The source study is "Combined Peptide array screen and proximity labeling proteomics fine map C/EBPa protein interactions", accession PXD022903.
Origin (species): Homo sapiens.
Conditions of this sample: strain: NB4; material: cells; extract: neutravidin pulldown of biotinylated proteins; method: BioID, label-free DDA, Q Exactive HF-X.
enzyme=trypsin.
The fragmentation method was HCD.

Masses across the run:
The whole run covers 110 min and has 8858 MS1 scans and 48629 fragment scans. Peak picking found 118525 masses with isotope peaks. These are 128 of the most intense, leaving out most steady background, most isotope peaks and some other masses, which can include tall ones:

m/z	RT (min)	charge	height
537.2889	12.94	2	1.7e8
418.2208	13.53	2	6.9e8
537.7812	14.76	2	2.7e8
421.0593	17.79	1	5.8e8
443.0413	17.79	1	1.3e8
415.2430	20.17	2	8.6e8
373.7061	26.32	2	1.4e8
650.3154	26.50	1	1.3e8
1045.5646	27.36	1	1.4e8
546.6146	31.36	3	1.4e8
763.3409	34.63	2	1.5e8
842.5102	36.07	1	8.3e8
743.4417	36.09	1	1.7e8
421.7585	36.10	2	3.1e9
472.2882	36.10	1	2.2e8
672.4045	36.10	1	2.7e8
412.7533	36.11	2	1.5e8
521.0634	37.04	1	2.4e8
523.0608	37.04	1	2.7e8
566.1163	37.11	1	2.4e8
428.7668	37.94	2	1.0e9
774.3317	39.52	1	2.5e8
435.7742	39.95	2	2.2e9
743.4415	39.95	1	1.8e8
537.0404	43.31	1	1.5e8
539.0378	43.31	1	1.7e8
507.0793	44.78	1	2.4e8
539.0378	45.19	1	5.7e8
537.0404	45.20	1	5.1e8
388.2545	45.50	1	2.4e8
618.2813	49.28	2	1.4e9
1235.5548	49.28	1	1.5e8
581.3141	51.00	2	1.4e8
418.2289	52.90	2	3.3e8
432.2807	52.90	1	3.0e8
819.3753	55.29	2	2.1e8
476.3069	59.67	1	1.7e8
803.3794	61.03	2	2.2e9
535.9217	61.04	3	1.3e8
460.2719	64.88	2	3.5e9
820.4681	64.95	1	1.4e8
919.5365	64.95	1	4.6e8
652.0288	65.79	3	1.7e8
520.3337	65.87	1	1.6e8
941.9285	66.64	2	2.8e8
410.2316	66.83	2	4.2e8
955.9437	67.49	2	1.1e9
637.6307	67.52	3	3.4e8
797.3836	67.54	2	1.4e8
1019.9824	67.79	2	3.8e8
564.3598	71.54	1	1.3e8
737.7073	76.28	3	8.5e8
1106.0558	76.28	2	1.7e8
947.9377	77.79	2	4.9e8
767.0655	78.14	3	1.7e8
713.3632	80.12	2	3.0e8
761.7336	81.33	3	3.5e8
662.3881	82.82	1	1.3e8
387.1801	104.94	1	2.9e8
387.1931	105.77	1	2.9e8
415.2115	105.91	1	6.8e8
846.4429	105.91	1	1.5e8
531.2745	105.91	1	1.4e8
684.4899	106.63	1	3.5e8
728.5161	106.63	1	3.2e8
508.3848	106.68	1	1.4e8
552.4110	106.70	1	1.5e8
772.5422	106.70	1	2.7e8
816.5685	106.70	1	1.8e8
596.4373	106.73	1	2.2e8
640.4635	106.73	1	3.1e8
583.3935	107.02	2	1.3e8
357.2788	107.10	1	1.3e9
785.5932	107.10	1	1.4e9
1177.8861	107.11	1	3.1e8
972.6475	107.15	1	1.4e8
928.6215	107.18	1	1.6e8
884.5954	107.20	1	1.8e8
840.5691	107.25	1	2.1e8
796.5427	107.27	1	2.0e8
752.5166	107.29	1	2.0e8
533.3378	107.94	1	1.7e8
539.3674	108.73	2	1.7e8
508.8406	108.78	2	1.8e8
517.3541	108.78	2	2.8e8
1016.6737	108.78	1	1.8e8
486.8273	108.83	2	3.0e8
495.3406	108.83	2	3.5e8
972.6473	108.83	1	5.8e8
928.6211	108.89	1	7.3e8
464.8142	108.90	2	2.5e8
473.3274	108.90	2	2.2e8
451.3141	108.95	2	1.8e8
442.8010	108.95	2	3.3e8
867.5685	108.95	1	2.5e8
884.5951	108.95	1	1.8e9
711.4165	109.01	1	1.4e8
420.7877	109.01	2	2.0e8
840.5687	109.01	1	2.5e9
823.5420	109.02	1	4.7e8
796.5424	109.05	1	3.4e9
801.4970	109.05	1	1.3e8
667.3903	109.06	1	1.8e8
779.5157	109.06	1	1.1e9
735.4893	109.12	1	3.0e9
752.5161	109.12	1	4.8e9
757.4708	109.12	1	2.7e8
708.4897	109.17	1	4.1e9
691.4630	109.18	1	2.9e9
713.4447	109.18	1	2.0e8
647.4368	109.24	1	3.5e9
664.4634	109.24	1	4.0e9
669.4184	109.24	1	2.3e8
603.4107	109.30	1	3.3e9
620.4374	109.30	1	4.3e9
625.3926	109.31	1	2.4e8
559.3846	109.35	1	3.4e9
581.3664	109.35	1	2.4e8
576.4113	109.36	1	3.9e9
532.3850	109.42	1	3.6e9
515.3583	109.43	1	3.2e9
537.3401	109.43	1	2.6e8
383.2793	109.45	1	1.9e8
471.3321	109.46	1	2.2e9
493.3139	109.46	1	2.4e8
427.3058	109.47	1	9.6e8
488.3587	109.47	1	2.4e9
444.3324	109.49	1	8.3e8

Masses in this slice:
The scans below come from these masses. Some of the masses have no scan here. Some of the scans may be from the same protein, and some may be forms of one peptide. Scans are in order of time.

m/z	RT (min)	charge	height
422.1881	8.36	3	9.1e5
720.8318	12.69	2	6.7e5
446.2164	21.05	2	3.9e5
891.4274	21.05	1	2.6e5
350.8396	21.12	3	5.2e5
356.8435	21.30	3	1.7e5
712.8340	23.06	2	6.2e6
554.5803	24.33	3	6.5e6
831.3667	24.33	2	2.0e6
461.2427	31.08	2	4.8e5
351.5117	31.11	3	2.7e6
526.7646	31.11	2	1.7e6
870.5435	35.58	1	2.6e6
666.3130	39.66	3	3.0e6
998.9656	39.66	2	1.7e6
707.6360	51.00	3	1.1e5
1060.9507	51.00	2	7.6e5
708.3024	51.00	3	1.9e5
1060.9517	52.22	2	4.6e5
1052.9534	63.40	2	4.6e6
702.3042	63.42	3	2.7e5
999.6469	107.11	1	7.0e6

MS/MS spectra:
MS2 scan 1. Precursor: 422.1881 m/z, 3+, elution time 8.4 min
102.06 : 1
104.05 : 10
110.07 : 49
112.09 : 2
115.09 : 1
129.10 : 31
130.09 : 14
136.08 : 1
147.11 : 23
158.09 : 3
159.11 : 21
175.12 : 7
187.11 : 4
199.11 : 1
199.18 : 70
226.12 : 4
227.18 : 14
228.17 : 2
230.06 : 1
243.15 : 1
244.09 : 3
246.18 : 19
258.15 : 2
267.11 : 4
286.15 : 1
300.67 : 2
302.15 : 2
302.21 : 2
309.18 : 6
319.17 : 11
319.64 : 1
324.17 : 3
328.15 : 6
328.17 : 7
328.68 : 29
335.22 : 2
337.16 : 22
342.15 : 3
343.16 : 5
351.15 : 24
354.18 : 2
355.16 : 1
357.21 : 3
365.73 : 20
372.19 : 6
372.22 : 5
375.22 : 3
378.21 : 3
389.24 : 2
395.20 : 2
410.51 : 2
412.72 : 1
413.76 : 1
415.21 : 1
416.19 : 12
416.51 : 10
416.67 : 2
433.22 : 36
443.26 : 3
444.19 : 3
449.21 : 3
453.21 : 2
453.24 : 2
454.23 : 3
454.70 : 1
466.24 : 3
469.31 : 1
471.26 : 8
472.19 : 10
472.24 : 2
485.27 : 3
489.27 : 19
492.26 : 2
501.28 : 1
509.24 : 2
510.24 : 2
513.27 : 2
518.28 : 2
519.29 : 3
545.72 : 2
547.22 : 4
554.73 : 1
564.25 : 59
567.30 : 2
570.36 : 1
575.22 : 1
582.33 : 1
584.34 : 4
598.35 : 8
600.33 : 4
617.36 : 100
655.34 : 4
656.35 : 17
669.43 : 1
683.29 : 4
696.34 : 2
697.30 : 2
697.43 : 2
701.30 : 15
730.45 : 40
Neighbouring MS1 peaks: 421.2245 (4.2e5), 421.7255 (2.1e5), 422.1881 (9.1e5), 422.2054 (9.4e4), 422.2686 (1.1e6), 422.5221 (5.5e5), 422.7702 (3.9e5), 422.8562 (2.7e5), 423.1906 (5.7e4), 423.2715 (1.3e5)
Putative peptide: REYDHMNGSR - 99%
Peak assignments:
102.06	imm(E)
104.05	imm(M)
110.07	imm(H)
112.09	imm(R-NH3)
136.08	imm(Y)
158.09	y1-NH3
175.12	y1
286.15	b2
302.15	y3-NH3
319.17	y3
342.15	b5-H2O^2+
351.15	b5^2+
415.21	y4-H2O
416.19	precursor-H2O^3+
416.51	precursor-NH3^3+
416.67	b6^2+
433.22	y4
449.21	b3
545.72	b9^2+
547.22	b4-NH3
554.73	y9^2+
564.25	b4
683.29	b5-H2O
701.30	b5

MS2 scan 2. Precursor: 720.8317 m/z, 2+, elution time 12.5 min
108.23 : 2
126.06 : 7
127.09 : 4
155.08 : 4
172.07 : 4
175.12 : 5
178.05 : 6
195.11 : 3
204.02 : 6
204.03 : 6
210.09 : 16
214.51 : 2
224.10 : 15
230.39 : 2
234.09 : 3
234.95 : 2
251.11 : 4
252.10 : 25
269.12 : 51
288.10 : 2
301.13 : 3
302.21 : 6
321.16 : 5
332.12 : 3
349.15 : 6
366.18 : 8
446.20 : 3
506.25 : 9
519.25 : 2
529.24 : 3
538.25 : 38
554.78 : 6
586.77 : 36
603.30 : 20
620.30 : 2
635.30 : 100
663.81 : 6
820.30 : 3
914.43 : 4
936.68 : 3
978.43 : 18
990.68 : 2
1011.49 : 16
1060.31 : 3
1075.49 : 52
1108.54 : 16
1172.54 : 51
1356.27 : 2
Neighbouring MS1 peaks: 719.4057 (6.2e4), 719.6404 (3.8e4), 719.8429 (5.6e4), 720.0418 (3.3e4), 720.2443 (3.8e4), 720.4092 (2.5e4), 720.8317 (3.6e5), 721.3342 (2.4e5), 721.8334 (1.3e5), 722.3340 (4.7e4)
Putative peptide: NGPPPPNM(ox)TTNER - 99%
Peak assignments:
127.09	GP-CO internal
155.08	GP internal
172.07	b2
175.12	y1
195.11	PP internal
251.11	b3-H2O
252.10	b3-NH3
269.12	b3
349.15	b4-NH3
366.18	b4
446.20	b5-NH3
506.25	y9-CH4SO^2+
519.25	y4
529.24	y9-H2O^2+
538.25	y9^2+
554.78	y10-CH4SO^2+
586.77	y10^2+
603.30	y11-CH4SO^2+
620.30	y5
635.30	y11^2+
663.81	y12^2+
914.43	y8-CH4SO
978.43	y8
1011.49	y9-CH4SO
1075.49	y9
1108.54	y10-CH4SO
1172.54	y10

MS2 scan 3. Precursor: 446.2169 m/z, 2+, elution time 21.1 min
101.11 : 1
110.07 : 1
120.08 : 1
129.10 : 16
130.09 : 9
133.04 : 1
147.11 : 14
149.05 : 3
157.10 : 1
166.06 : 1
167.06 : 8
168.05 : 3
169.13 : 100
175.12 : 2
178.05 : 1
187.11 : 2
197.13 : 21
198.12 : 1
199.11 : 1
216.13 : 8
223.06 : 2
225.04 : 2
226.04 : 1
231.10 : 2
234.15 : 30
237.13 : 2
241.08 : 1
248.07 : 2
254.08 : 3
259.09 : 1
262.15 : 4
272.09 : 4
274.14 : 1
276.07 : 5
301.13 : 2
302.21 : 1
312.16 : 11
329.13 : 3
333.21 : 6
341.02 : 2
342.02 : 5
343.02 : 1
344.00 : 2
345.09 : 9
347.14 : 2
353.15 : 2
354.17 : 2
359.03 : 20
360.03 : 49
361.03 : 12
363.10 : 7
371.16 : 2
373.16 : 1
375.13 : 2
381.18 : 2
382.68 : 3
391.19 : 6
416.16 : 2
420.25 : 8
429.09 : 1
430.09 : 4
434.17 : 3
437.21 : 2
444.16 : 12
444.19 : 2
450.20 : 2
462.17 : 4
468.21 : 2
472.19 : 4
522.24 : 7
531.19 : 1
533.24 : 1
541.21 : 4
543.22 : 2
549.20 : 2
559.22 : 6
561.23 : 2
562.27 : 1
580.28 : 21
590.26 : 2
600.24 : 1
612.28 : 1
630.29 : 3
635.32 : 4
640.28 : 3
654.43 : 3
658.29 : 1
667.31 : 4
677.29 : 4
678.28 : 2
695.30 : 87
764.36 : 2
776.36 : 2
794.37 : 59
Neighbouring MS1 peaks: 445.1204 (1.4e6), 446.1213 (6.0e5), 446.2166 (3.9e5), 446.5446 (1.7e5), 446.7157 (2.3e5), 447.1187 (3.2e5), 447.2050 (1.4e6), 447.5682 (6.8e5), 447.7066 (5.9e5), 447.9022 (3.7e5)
Putative peptide: PVDC(cam)SVSK - 99%
Peak assignments:
101.11	imm(K)
129.10	y1-H2O
130.09	y1-NH3
133.04	imm(C(cam))
147.11	y1
169.13	a2
187.11	SV internal
197.13	b2
216.13	y2-H2O
234.15	y2
248.07	C(cam)S internal
274.14	SVS internal
276.07	DC(cam) internal
312.16	b3
329.13	C(cam)SV-H2O internal
333.21	y3
345.09	DC(cam)S-H2O internal
347.14	C(cam)SV internal
363.10	DC(cam)S internal
375.13	VDC(cam) internal
420.25	y4
434.17	C(cam)SVS internal
437.21	precursor-H2O^2+
444.19	a4
462.17	VDC(cam)S internal
472.19	b4
541.21	b5-H2O
559.22	b5
562.27	y5-H2O
580.28	y5
630.29	a6
640.28	b6-H2O
658.29	b6
677.29	y6-H2O
678.28	y6-NH3
695.30	y6
776.36	y7-H2O
794.37	y7

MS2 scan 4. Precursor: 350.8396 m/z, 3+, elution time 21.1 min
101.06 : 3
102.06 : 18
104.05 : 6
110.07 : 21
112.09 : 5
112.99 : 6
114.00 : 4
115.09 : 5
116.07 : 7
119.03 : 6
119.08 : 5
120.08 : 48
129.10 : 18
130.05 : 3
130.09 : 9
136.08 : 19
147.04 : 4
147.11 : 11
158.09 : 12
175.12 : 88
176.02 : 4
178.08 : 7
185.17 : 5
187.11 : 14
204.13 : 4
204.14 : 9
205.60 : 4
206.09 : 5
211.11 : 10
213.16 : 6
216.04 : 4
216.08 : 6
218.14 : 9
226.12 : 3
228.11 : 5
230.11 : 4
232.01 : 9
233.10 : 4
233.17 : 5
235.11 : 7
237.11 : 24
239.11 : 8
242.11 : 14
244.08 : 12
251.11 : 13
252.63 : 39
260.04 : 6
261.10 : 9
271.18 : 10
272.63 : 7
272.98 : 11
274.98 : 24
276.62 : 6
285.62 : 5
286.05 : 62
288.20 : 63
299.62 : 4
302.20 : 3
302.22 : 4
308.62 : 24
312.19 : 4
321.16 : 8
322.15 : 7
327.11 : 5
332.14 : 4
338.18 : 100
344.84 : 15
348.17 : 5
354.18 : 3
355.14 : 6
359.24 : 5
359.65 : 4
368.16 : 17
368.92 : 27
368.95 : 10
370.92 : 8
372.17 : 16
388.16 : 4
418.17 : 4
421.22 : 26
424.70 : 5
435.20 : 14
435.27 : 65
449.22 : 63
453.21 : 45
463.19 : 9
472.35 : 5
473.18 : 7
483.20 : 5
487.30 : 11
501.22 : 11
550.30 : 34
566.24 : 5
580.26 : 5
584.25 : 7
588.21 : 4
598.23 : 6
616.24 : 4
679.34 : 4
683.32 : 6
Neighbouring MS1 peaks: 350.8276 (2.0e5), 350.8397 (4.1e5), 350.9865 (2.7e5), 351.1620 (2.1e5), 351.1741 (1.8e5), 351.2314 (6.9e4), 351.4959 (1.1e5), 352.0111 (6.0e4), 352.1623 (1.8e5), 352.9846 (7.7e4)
Putative peptide: not identified

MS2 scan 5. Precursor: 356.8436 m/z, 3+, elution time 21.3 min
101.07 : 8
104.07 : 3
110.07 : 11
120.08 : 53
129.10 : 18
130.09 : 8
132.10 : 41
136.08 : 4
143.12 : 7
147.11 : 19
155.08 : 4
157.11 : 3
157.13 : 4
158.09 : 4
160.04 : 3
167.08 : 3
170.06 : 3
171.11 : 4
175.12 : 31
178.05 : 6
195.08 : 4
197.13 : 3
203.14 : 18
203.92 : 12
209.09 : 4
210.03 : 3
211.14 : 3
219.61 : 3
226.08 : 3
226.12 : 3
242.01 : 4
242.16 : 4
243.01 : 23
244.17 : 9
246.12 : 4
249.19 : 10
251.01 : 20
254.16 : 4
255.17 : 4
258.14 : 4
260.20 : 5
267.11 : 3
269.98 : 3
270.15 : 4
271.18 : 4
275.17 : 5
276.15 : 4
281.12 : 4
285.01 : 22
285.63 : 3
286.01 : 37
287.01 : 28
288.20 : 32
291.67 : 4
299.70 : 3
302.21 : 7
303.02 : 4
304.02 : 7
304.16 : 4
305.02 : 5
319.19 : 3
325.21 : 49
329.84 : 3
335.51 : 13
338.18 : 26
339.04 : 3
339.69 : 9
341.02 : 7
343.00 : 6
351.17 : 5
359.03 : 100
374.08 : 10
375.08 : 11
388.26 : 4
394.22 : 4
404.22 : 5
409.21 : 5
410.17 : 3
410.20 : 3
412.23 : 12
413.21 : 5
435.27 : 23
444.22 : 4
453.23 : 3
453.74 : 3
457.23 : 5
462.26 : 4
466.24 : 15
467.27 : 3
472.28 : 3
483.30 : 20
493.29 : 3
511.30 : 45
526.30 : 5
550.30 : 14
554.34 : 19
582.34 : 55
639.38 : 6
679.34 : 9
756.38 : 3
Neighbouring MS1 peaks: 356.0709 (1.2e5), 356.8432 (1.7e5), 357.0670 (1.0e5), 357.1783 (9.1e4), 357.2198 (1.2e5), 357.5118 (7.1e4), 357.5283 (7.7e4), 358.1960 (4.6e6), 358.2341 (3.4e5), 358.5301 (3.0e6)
Putative peptide: M(ox)NKEDFLR - 99%
Peak assignments:
120.08	imm(F)
157.11	y1-H2O
158.09	y1-NH3
175.12	y1
271.18	y2-NH3
288.20	y2
335.51	precursor-CH4SO^3+
351.17	precursor-NH3^3+
404.22	y6^2+
435.27	y3
550.30	y4
679.34	y5

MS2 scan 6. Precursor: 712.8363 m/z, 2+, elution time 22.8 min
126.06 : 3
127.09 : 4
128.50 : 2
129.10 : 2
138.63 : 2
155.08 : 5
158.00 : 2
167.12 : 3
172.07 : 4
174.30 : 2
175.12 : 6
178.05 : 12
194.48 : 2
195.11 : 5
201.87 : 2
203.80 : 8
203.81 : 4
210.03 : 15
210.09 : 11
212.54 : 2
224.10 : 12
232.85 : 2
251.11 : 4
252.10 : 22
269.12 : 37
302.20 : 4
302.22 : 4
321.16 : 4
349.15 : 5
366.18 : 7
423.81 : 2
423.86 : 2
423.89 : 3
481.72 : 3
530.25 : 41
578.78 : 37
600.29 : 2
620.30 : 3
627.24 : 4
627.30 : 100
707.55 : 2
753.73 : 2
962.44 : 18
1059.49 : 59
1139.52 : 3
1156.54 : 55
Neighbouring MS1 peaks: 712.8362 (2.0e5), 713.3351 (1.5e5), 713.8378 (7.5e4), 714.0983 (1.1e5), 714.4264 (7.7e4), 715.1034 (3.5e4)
Relative to scan 2, the neutral mass is about 15.99 Da lighter. Recurring here: scan 2's b2, b3, b4, y1 and y5. Moved by the same mass, divided by the ion's charge: scan 2's y8 to 962.44, y9 to 1059.49, y9^2+ to 530.25, y10 to 1156.54, y10^2+ to 578.78.
Putative peptide: NGPPPPNMTTNER - 99%
Peak assignments:
127.09	GP-CO internal
155.08	GP internal
167.12	PP-CO internal
172.07	b2
175.12	y1
195.11	PP internal
251.11	b3-H2O
252.10	b3-NH3
269.12	b3
349.15	b4-NH3
366.18	b4
481.72	y8^2+
530.25	y9^2+
578.78	y10^2+
620.30	y5
627.30	y11^2+
962.44	y8
1059.49	y9
1139.52	y10-NH3
1156.54	y10

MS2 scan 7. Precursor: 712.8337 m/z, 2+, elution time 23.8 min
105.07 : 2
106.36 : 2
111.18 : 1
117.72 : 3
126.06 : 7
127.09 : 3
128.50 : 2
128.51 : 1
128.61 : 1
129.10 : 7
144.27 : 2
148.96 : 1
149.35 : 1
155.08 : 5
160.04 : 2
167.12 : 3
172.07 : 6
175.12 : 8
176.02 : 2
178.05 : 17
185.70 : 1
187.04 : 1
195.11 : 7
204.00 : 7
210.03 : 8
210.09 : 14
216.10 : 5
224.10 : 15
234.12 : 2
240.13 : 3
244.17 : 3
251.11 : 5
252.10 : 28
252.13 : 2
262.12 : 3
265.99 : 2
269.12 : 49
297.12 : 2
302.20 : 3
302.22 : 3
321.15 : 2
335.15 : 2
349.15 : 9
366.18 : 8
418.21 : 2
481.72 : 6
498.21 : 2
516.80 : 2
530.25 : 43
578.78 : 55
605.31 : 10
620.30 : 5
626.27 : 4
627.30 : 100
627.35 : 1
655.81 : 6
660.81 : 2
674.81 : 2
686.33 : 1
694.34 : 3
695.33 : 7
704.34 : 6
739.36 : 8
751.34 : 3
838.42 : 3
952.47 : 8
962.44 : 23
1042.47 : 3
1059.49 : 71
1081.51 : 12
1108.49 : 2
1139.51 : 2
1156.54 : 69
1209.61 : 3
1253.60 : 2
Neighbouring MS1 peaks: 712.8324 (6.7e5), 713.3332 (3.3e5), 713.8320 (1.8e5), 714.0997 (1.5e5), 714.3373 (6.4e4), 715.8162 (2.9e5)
Same precursor as scan 6. Recurring here: that scan's y5, y8, y8^2+, y9, y9^2+, y10, y10^2+ and y11^2+.
Putative peptide: NGPPPPNMTTNER - 99%
Peak assignments:
127.09	GP-CO internal
155.08	GP internal
167.12	PP-CO internal
172.07	b2
175.12	y1
195.11	PP internal
216.10	TN internal
251.11	b3-H2O
252.10	b3-NH3
252.13	GPP internal
269.12	b3
349.15	b4-NH3
366.18	b4
418.21	y3
481.72	y8^2+
530.25	y9^2+
578.78	y10^2+
620.30	y5
627.30	y11^2+
655.81	y12^2+
751.34	y6
962.44	y8
1042.47	y9-NH3
1059.49	y9
1139.51	y10-NH3
1156.54	y10
1253.60	y11

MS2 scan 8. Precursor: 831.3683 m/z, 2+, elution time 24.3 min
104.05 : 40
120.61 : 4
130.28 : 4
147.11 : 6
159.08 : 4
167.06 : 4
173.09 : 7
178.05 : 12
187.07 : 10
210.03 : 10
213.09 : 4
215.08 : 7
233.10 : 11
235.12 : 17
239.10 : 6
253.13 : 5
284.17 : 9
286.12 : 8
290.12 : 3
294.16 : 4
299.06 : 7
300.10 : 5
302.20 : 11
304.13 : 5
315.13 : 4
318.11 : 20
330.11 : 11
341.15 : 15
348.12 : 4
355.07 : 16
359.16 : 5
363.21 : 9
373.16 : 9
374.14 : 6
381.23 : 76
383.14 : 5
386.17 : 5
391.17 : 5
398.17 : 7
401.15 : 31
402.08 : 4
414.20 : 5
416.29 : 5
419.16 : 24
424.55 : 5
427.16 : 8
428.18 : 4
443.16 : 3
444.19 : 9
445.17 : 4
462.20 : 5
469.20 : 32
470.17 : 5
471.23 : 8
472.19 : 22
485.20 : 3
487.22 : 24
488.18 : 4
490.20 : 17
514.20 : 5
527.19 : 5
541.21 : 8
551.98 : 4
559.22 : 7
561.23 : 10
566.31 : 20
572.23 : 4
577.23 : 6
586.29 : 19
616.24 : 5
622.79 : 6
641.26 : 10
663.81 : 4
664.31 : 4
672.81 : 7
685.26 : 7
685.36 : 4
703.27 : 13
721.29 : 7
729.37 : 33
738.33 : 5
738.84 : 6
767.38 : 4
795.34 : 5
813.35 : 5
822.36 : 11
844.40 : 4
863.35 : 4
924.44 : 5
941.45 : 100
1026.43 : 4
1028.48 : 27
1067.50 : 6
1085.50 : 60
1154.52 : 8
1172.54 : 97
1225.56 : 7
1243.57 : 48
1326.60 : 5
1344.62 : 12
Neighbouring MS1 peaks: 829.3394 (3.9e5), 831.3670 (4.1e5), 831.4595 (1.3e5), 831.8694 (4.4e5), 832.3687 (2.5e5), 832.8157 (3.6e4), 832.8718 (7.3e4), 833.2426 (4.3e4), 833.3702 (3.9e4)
Putative peptide: ADMTASGSPDYGQPHK - 99%
Peak assignments:
104.05	imm(M)
147.11	y1
159.08	a2
173.09	TA internal
187.07	b2
213.09	PD internal
215.08	MT-H2O internal
233.10	MT internal
235.12	PH internal
284.17	y2
286.12	MTA-H2O internal
290.12	a3
300.10	b3-H2O
304.13	MTA internal
318.11	b3
330.11	DMT-H2O internal
348.12	DMT internal
363.21	y3-H2O
381.23	y3
391.17	a4
401.15	b4-H2O
419.16	b4
462.20	a5
471.23	y8^2+
472.19	b5-H2O
490.20	b5
559.22	b6-H2O
561.23	PDYGQ internal
566.31	y5
577.23	b6
616.24	b7-H2O
663.81	y13-H2O^2+
664.31	y13-H2O^2+ isotope
672.81	y13^2+
703.27	b8-H2O
721.29	b8
729.37	y6
738.33	y14^2+
822.36	precursor-H2O^2+
844.40	y7
941.45	y8
1028.48	y9
1067.50	y10-H2O
1085.50	y10
1154.52	y11-H2O
1172.54	y11
1225.56	y12-H2O
1243.57	y12
1326.60	y13-H2O
1344.62	y13

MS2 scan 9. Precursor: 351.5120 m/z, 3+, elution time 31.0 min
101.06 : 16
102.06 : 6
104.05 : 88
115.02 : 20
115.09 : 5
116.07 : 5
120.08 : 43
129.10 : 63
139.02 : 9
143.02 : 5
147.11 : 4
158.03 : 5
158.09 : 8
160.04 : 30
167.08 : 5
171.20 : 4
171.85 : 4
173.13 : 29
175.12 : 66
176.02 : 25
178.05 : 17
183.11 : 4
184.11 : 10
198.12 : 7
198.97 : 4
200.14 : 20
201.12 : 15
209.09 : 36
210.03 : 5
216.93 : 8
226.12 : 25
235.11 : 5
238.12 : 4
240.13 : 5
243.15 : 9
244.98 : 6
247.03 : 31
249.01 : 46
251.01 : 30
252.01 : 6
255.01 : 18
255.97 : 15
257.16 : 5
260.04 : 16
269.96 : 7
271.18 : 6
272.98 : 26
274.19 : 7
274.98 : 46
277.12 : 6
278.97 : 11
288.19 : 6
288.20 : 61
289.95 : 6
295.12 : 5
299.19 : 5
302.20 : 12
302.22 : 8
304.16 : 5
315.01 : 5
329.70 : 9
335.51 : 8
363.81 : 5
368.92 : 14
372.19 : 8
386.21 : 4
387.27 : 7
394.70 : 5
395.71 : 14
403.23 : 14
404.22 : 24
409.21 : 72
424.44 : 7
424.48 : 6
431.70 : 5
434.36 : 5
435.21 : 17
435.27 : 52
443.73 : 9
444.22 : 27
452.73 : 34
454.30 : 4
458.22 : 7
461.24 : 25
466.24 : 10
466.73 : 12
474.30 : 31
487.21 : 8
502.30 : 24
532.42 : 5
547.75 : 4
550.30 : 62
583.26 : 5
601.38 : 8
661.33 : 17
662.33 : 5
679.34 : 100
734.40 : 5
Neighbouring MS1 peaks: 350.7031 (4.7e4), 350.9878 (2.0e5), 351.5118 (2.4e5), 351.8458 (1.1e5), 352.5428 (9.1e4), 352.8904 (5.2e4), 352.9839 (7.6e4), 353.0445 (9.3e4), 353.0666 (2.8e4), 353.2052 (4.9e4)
Relative to scan 5, the neutral mass is about 15.99 Da lighter. The peaks in common include scan 5's y1, y2, y3, y4, y5 and y6^2+.
Putative peptide: MNKEDFLR - 99%
Peak assignments:
102.06	imm(E)
104.05	imm(M)
120.08	imm(F)
158.09	y1-NH3
175.12	y1
271.18	y2-NH3
288.20	y2
372.19	NKE internal
395.71	y6-NH3^2+
404.22	y6^2+
435.27	y3
452.73	y7-NH3^2+
461.24	y7^2+
487.21	NKED internal
550.30	y4
661.33	y5-H2O
679.34	y5

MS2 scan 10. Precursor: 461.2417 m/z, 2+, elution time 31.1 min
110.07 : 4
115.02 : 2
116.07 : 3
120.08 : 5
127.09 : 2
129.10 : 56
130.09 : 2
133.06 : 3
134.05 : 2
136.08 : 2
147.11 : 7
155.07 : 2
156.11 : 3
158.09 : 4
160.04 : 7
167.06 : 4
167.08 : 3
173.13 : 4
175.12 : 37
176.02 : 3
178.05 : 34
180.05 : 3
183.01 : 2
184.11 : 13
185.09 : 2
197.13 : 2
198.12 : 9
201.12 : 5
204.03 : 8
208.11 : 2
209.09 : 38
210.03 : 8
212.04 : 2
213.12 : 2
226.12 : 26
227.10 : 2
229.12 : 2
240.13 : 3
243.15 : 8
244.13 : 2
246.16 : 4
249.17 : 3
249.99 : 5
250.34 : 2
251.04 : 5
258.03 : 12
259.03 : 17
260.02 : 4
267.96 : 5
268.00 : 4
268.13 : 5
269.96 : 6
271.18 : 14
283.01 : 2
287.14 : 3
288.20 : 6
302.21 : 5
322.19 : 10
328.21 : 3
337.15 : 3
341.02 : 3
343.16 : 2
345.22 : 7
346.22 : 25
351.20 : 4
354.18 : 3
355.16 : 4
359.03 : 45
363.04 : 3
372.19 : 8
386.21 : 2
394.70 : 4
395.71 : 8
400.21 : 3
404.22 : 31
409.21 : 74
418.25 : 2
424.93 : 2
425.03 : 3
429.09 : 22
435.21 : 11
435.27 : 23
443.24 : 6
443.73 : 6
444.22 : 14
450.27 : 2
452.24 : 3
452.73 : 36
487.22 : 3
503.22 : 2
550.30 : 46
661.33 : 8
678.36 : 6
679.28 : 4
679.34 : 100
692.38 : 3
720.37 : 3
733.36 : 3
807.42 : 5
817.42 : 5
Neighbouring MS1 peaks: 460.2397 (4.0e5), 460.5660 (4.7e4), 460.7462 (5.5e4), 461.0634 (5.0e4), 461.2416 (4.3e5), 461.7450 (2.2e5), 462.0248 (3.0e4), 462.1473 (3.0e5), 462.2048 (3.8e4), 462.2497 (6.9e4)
Relative to scan 9, the neutral mass is about 131.05 Da lighter. Shared peaks include that scan's y1, y2, y3, y4, y5 and y6^2+.
Putative peptide: NKEDFLR - 99%
Peak assignments:
120.08	imm(F)
158.09	y1-NH3
175.12	y1
226.12	b2-NH3
243.15	b2
271.18	y2-NH3
288.20	y2
354.18	b3-H2O
355.16	b3-NH3
372.19	b3
395.71	y6-NH3^2+
404.22	y6^2+
418.25	y3-NH3
435.27	y3
452.24	precursor-H2O^2+
452.73	precursor-NH3^2+
487.22	b4
550.30	y4
661.33	y5-H2O
679.34	y5

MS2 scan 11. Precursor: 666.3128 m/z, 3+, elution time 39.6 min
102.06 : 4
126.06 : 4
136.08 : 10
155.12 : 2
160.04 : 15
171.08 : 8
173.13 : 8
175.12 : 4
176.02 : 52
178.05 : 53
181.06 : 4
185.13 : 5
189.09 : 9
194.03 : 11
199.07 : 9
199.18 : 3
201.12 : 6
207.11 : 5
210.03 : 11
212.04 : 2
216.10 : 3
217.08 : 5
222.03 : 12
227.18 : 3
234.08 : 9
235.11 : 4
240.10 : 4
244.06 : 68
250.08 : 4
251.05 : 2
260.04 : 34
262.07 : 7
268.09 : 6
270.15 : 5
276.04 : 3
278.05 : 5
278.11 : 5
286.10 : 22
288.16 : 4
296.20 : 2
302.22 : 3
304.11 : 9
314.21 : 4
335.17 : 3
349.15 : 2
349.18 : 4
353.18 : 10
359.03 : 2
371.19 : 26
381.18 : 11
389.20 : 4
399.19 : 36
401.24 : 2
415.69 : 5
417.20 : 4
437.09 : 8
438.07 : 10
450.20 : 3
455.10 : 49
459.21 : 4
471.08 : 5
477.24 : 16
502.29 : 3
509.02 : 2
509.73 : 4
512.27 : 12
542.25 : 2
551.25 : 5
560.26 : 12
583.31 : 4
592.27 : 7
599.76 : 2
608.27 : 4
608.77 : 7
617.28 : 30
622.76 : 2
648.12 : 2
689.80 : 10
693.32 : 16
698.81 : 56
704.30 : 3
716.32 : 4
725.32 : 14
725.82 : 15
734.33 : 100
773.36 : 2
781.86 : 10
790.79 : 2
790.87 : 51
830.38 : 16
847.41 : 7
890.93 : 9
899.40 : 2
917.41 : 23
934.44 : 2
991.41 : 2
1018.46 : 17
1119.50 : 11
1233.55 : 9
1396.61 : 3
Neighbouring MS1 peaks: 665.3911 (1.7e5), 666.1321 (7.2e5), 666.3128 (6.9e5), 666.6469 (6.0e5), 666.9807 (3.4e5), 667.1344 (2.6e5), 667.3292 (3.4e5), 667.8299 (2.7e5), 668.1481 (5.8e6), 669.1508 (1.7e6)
Putative peptide: ESSLLAYNTTSHTDQSSR - 99%
Peak assignments:
102.06	a1
136.08	imm(Y)
173.13	SL-CO internal
175.12	y1
185.13	LA internal
189.09	a2
199.07	b2-H2O
199.18	LL-CO internal
201.12	SL internal
207.11	AY-CO internal
216.10	NT internal
217.08	b2
227.18	LL internal
235.11	AY internal
270.15	SSL-H2O internal
278.11	YN internal
286.10	b3-H2O
288.16	SSL internal
296.20	SLL-H2O internal
304.11	b3
314.21	SLL internal
349.15	AYN internal
349.18	y3
389.20	a4
399.19	b4-H2O
401.24	SSLL internal
415.69	y7^2+
417.20	b4
450.20	y8-H2O^2+
459.21	y8^2+
477.24	y4
509.73	y9^2+
512.27	b5-H2O
551.25	y10-H2O^2+
560.26	y10^2+
583.31	b6-H2O
592.27	y5
608.27	y11-H2O^2+
608.77	y11-NH3^2+
617.28	y11^2+
689.80	y12-H2O^2+
693.32	y6
698.81	y12^2+
725.32	y13-H2O^2+
725.82	y13-NH3^2+
734.33	y13^2+
781.86	y14-H2O^2+
790.87	y14^2+
830.38	y7
847.41	y15^2+
890.93	y16^2+
899.40	y8-H2O
917.41	y8
934.44	y17^2+
1018.46	y9
1119.50	y10
1233.55	y11
1396.61	y12

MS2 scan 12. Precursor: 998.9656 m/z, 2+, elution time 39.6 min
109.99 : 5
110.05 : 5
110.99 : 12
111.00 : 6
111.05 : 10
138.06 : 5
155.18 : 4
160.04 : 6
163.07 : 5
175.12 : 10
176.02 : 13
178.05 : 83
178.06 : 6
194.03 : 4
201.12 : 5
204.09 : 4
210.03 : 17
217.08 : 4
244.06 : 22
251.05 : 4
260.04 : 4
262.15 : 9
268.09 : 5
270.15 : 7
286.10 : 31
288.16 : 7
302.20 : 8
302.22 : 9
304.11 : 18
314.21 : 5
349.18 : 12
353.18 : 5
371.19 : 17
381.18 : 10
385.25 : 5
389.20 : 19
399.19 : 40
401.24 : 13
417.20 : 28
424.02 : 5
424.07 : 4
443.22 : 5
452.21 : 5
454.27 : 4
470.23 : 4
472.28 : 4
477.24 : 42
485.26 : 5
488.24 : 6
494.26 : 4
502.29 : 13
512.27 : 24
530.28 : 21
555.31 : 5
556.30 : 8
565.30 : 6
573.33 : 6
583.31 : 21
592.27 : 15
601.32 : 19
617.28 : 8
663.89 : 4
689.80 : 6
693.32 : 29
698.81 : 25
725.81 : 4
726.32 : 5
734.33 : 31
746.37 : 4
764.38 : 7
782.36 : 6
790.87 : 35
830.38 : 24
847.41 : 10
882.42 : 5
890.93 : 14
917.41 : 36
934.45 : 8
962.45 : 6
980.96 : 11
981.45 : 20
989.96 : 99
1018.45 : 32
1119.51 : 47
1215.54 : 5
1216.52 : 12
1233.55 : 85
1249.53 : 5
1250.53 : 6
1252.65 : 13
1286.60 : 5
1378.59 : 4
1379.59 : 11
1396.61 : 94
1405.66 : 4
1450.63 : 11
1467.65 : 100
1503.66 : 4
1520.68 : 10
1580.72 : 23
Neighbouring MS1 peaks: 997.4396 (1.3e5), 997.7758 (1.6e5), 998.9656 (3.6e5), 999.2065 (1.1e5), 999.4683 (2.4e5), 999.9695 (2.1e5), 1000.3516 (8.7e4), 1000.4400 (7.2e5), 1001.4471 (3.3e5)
The same neutral mass as scan 11, at another charge and at about the same time. Shared peaks include scan 11's y11^2+, y12, y12^2+, y13^2+, y14^2+, y15^2+, y16^2+ and y17^2+.
Putative peptide: ESSLLAYNTTSHTDQSSR - 99%
Peak assignments:
175.12	y1
201.12	SL internal
217.08	b2
262.15	y2
270.15	SSL-H2O internal
286.10	b3-H2O
288.16	SSL internal
304.11	b3
314.21	SLL internal
349.18	y3
385.25	SLLA internal
389.20	a4
399.19	b4-H2O
401.24	SSLL internal
417.20	b4
477.24	y4
502.29	a5
512.27	b5-H2O
530.28	b5
573.33	a6
583.31	b6-H2O
592.27	y5
601.32	b6
617.28	y11^2+
689.80	y12-H2O^2+
693.32	y6
698.81	y12^2+
725.81	y13-NH3^2+
726.32	y13-NH3^2+ isotope
734.33	y13^2+
746.37	b7-H2O
764.38	b7
782.36	y14-NH3^2+
790.87	y14^2+
830.38	y7
847.41	y15^2+
882.42	y16-NH3^2+
890.93	y16^2+
917.41	y8
934.45	y17^2+
962.45	b9-NH3
989.96	precursor-H2O^2+
1018.45	y9
1119.51	y10
1215.54	y11-H2O
1216.52	y11-NH3
1233.55	y11
1286.60	b12-H2O
1378.59	y12-H2O
1379.59	y12-NH3
1396.61	y12
1405.66	b13
1450.63	y13-NH3
1467.65	y13
1503.66	b14-NH3
1580.72	y14

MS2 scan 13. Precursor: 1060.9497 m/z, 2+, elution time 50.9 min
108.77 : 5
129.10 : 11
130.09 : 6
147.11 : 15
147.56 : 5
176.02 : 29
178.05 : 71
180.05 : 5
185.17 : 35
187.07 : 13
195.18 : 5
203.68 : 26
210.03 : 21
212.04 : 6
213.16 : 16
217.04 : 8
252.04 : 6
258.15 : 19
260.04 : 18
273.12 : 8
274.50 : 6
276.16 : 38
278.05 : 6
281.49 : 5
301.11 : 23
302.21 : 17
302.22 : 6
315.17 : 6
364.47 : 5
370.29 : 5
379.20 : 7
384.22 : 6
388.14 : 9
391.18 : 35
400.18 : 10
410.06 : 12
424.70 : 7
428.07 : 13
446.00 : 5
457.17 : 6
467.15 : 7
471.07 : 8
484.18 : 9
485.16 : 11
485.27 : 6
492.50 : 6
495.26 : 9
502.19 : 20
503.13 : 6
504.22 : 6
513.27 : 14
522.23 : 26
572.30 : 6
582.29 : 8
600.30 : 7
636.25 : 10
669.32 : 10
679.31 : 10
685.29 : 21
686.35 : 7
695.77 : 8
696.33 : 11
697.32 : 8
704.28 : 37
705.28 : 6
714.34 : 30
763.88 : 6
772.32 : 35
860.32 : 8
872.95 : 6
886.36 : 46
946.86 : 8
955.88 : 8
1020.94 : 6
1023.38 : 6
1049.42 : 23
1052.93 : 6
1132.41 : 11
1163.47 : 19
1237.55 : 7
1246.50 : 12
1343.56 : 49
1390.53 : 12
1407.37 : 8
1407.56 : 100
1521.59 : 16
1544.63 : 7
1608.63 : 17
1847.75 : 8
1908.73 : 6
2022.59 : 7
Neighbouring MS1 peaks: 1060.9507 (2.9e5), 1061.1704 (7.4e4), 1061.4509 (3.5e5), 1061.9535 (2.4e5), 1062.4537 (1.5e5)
Putative peptide: LVGGGESNPM(ox)NYNSYMDEK - 99%
Peak assignments:
129.10	y1-H2O
130.09	y1-NH3
147.11	y1
185.17	a2
187.07	GE internal
213.16	b2
258.15	y2-H2O
276.16	y2
301.11	GGGE internal
384.22	b5
388.14	GESN internal
391.18	y3
485.27	a6
495.26	b6-H2O
504.22	y4-H2O
513.27	b6
522.23	y4
572.30	a7
582.29	b7-H2O
600.30	b7
636.25	PM(ox)NYN internal
685.29	y5
686.35	a8
695.77	y11-NH3^2+
696.33	b8-H2O
697.32	b8-NH3
704.28	y11^2+
714.34	b8
772.32	y6
886.36	y7
1049.42	y8
1163.47	y9
1343.56	y11-CH4SO
1390.53	y11-NH3
1407.56	y11
1521.59	y12
1544.63	y13-CH4SO
1608.63	y13
1908.73	y17

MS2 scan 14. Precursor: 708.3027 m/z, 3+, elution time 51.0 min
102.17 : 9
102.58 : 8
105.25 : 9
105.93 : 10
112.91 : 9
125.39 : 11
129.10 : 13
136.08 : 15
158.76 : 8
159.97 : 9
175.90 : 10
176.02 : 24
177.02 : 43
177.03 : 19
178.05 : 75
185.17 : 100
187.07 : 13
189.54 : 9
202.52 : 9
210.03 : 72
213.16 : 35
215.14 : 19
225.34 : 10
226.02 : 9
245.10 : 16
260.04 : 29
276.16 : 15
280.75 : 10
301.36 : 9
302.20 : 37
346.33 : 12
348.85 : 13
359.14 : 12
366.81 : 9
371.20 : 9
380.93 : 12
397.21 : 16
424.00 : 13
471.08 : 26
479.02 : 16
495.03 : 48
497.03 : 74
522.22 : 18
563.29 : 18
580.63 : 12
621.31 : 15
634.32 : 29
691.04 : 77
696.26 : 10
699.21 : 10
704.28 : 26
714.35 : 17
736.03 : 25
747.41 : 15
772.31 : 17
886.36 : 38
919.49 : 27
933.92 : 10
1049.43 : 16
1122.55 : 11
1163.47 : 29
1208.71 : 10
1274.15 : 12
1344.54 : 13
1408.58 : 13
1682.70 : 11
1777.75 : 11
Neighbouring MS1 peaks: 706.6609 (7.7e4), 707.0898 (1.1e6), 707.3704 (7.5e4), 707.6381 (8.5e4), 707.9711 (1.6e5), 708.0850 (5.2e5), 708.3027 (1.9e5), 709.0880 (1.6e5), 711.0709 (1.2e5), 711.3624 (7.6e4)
Putative peptide: LVGGGESNPM(ox)NYNSYMDEK isolated at M+2 - 90%
Peak assignments:
129.10	y1-H2O
136.08	imm(Y)
185.17	a2
213.16	b2
276.16	y2
359.14	NPM(ox) internal
522.22	y4
704.28	y11^2+
714.35	b8
772.31	y6
886.36	y7
1049.43	y8
1163.47	y9

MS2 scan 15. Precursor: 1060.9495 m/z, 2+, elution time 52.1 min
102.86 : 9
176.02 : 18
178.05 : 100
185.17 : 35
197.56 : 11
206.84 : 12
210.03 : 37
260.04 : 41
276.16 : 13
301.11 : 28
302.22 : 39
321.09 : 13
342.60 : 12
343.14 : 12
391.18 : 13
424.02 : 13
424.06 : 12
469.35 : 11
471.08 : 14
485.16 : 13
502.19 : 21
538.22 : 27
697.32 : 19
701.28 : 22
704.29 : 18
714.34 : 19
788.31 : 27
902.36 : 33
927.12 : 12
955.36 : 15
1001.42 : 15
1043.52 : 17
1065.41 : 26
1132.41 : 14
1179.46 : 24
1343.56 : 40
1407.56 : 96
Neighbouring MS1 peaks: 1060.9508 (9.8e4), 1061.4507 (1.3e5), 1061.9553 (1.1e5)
The same precursor as scan 13. A modification may sit on another residue here, which would move the fragments between the two sites. Recurring here: scan 13's b8, y2, y3, y11 and y11^2+.
Putative peptide: LVGGGESNPMNYNSYM(ox)DEK - 99%
Peak assignments:
185.17	a2
276.16	y2
301.11	GGGE internal
343.14	NPM internal
391.18	y3
538.22	y4
697.32	b8-NH3
701.28	y5
704.29	y11^2+
714.34	b8
788.31	y6
902.36	y7
1001.42	y8-CH4SO
1065.41	y8
1179.46	y9
1343.56	y11-CH4SO
1407.56	y11

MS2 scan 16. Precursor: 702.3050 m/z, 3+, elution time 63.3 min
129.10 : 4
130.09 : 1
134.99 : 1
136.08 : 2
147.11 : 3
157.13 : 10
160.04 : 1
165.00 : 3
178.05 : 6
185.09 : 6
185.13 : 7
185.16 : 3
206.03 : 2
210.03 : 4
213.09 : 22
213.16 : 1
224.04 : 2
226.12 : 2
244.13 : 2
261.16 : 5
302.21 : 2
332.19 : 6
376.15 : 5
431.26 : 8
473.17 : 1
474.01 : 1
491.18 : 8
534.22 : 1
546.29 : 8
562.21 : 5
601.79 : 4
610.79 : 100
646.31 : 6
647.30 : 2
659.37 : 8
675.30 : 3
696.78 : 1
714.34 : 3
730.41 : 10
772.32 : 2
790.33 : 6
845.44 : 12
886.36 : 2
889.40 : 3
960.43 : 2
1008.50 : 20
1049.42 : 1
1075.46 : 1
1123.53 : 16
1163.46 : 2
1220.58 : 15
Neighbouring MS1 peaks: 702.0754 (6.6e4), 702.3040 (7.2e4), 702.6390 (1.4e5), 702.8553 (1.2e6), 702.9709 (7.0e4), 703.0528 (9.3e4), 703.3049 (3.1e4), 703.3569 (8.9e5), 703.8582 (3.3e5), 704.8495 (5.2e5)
Relative to scan 15, this peptide measures about 15.99 Da lighter. Shared peaks include that scan's b8. Shifted by that mass: that scan's y6 to 772.32, y7 to 886.36, y8 to 1049.42, y9 to 1163.46.
Putative peptide: LVGGGESNPMNYNSYMDEK - 90%
Peak assignments:
129.10	y1-H2O
130.09	y1-NH3
136.08	imm(Y)
147.11	y1
185.16	a2
213.16	b2
714.34	b8
772.32	y6
886.36	y7
1049.42	y8
1163.46	y9
Probable second peptide in the scan: LAPDYDALDVANK (2+, m/z 702.85): b2 185.13, y2 261.16, y3 332.19, y4 431.26, y5 546.29, y6 659.37, b6 675.30, y7 730.41, y8 845.44, y9 1008.50, y10 1123.53, y11 1220.58

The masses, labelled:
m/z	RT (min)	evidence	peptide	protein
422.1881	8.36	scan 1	REYDHMNGSR	FLI1
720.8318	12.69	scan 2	NGPPPPNM(ox)TTNER	FLI1
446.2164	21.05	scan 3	PVDC(cam)SVSK	FLI1
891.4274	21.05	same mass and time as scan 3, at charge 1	PVDC(cam)SVSK	FLI1
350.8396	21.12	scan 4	unknown	-
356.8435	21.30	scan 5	M(ox)NKEDFLR	FLI1
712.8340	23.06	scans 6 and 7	NGPPPPNMTTNER	FLI1
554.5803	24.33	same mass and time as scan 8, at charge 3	ADMTASGSPDYGQPHK	FLI1
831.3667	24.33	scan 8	ADMTASGSPDYGQPHK	FLI1
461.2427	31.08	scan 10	NKEDFLR	FLI1
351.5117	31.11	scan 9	MNKEDFLR	FLI1
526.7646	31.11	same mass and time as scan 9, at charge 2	MNKEDFLR	FLI1
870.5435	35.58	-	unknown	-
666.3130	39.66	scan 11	ESSLLAYNTTSHTDQSSR	FLI1
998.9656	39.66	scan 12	ESSLLAYNTTSHTDQSSR	FLI1
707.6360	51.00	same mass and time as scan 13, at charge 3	LVGGGESNPM(ox)NYNSYMDEK	FLI1
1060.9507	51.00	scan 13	LVGGGESNPM(ox)NYNSYMDEK	FLI1
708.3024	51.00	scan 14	LVGGGESNPM(ox)NYNSYMDEK isolated at M+2	FLI1
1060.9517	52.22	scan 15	LVGGGESNPMNYNSYM(ox)DEK	FLI1
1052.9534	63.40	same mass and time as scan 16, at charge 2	LVGGGESNPMNYNSYMDEK	FLI1
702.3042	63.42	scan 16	LVGGGESNPMNYNSYMDEK	FLI1
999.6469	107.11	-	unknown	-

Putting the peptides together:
- Scans 1, 2, 3, 5, 6, 7, 8, 9, 10, 11, 12, 13, 14, 15 and 16: 8 peptides of Friend leukemia integration 1 transcription factor (FLI1, Q01543). These scans cover residues 32-47, 68-77, 80-87, 91-122, 170-177 and 196-213 of its 452 residues.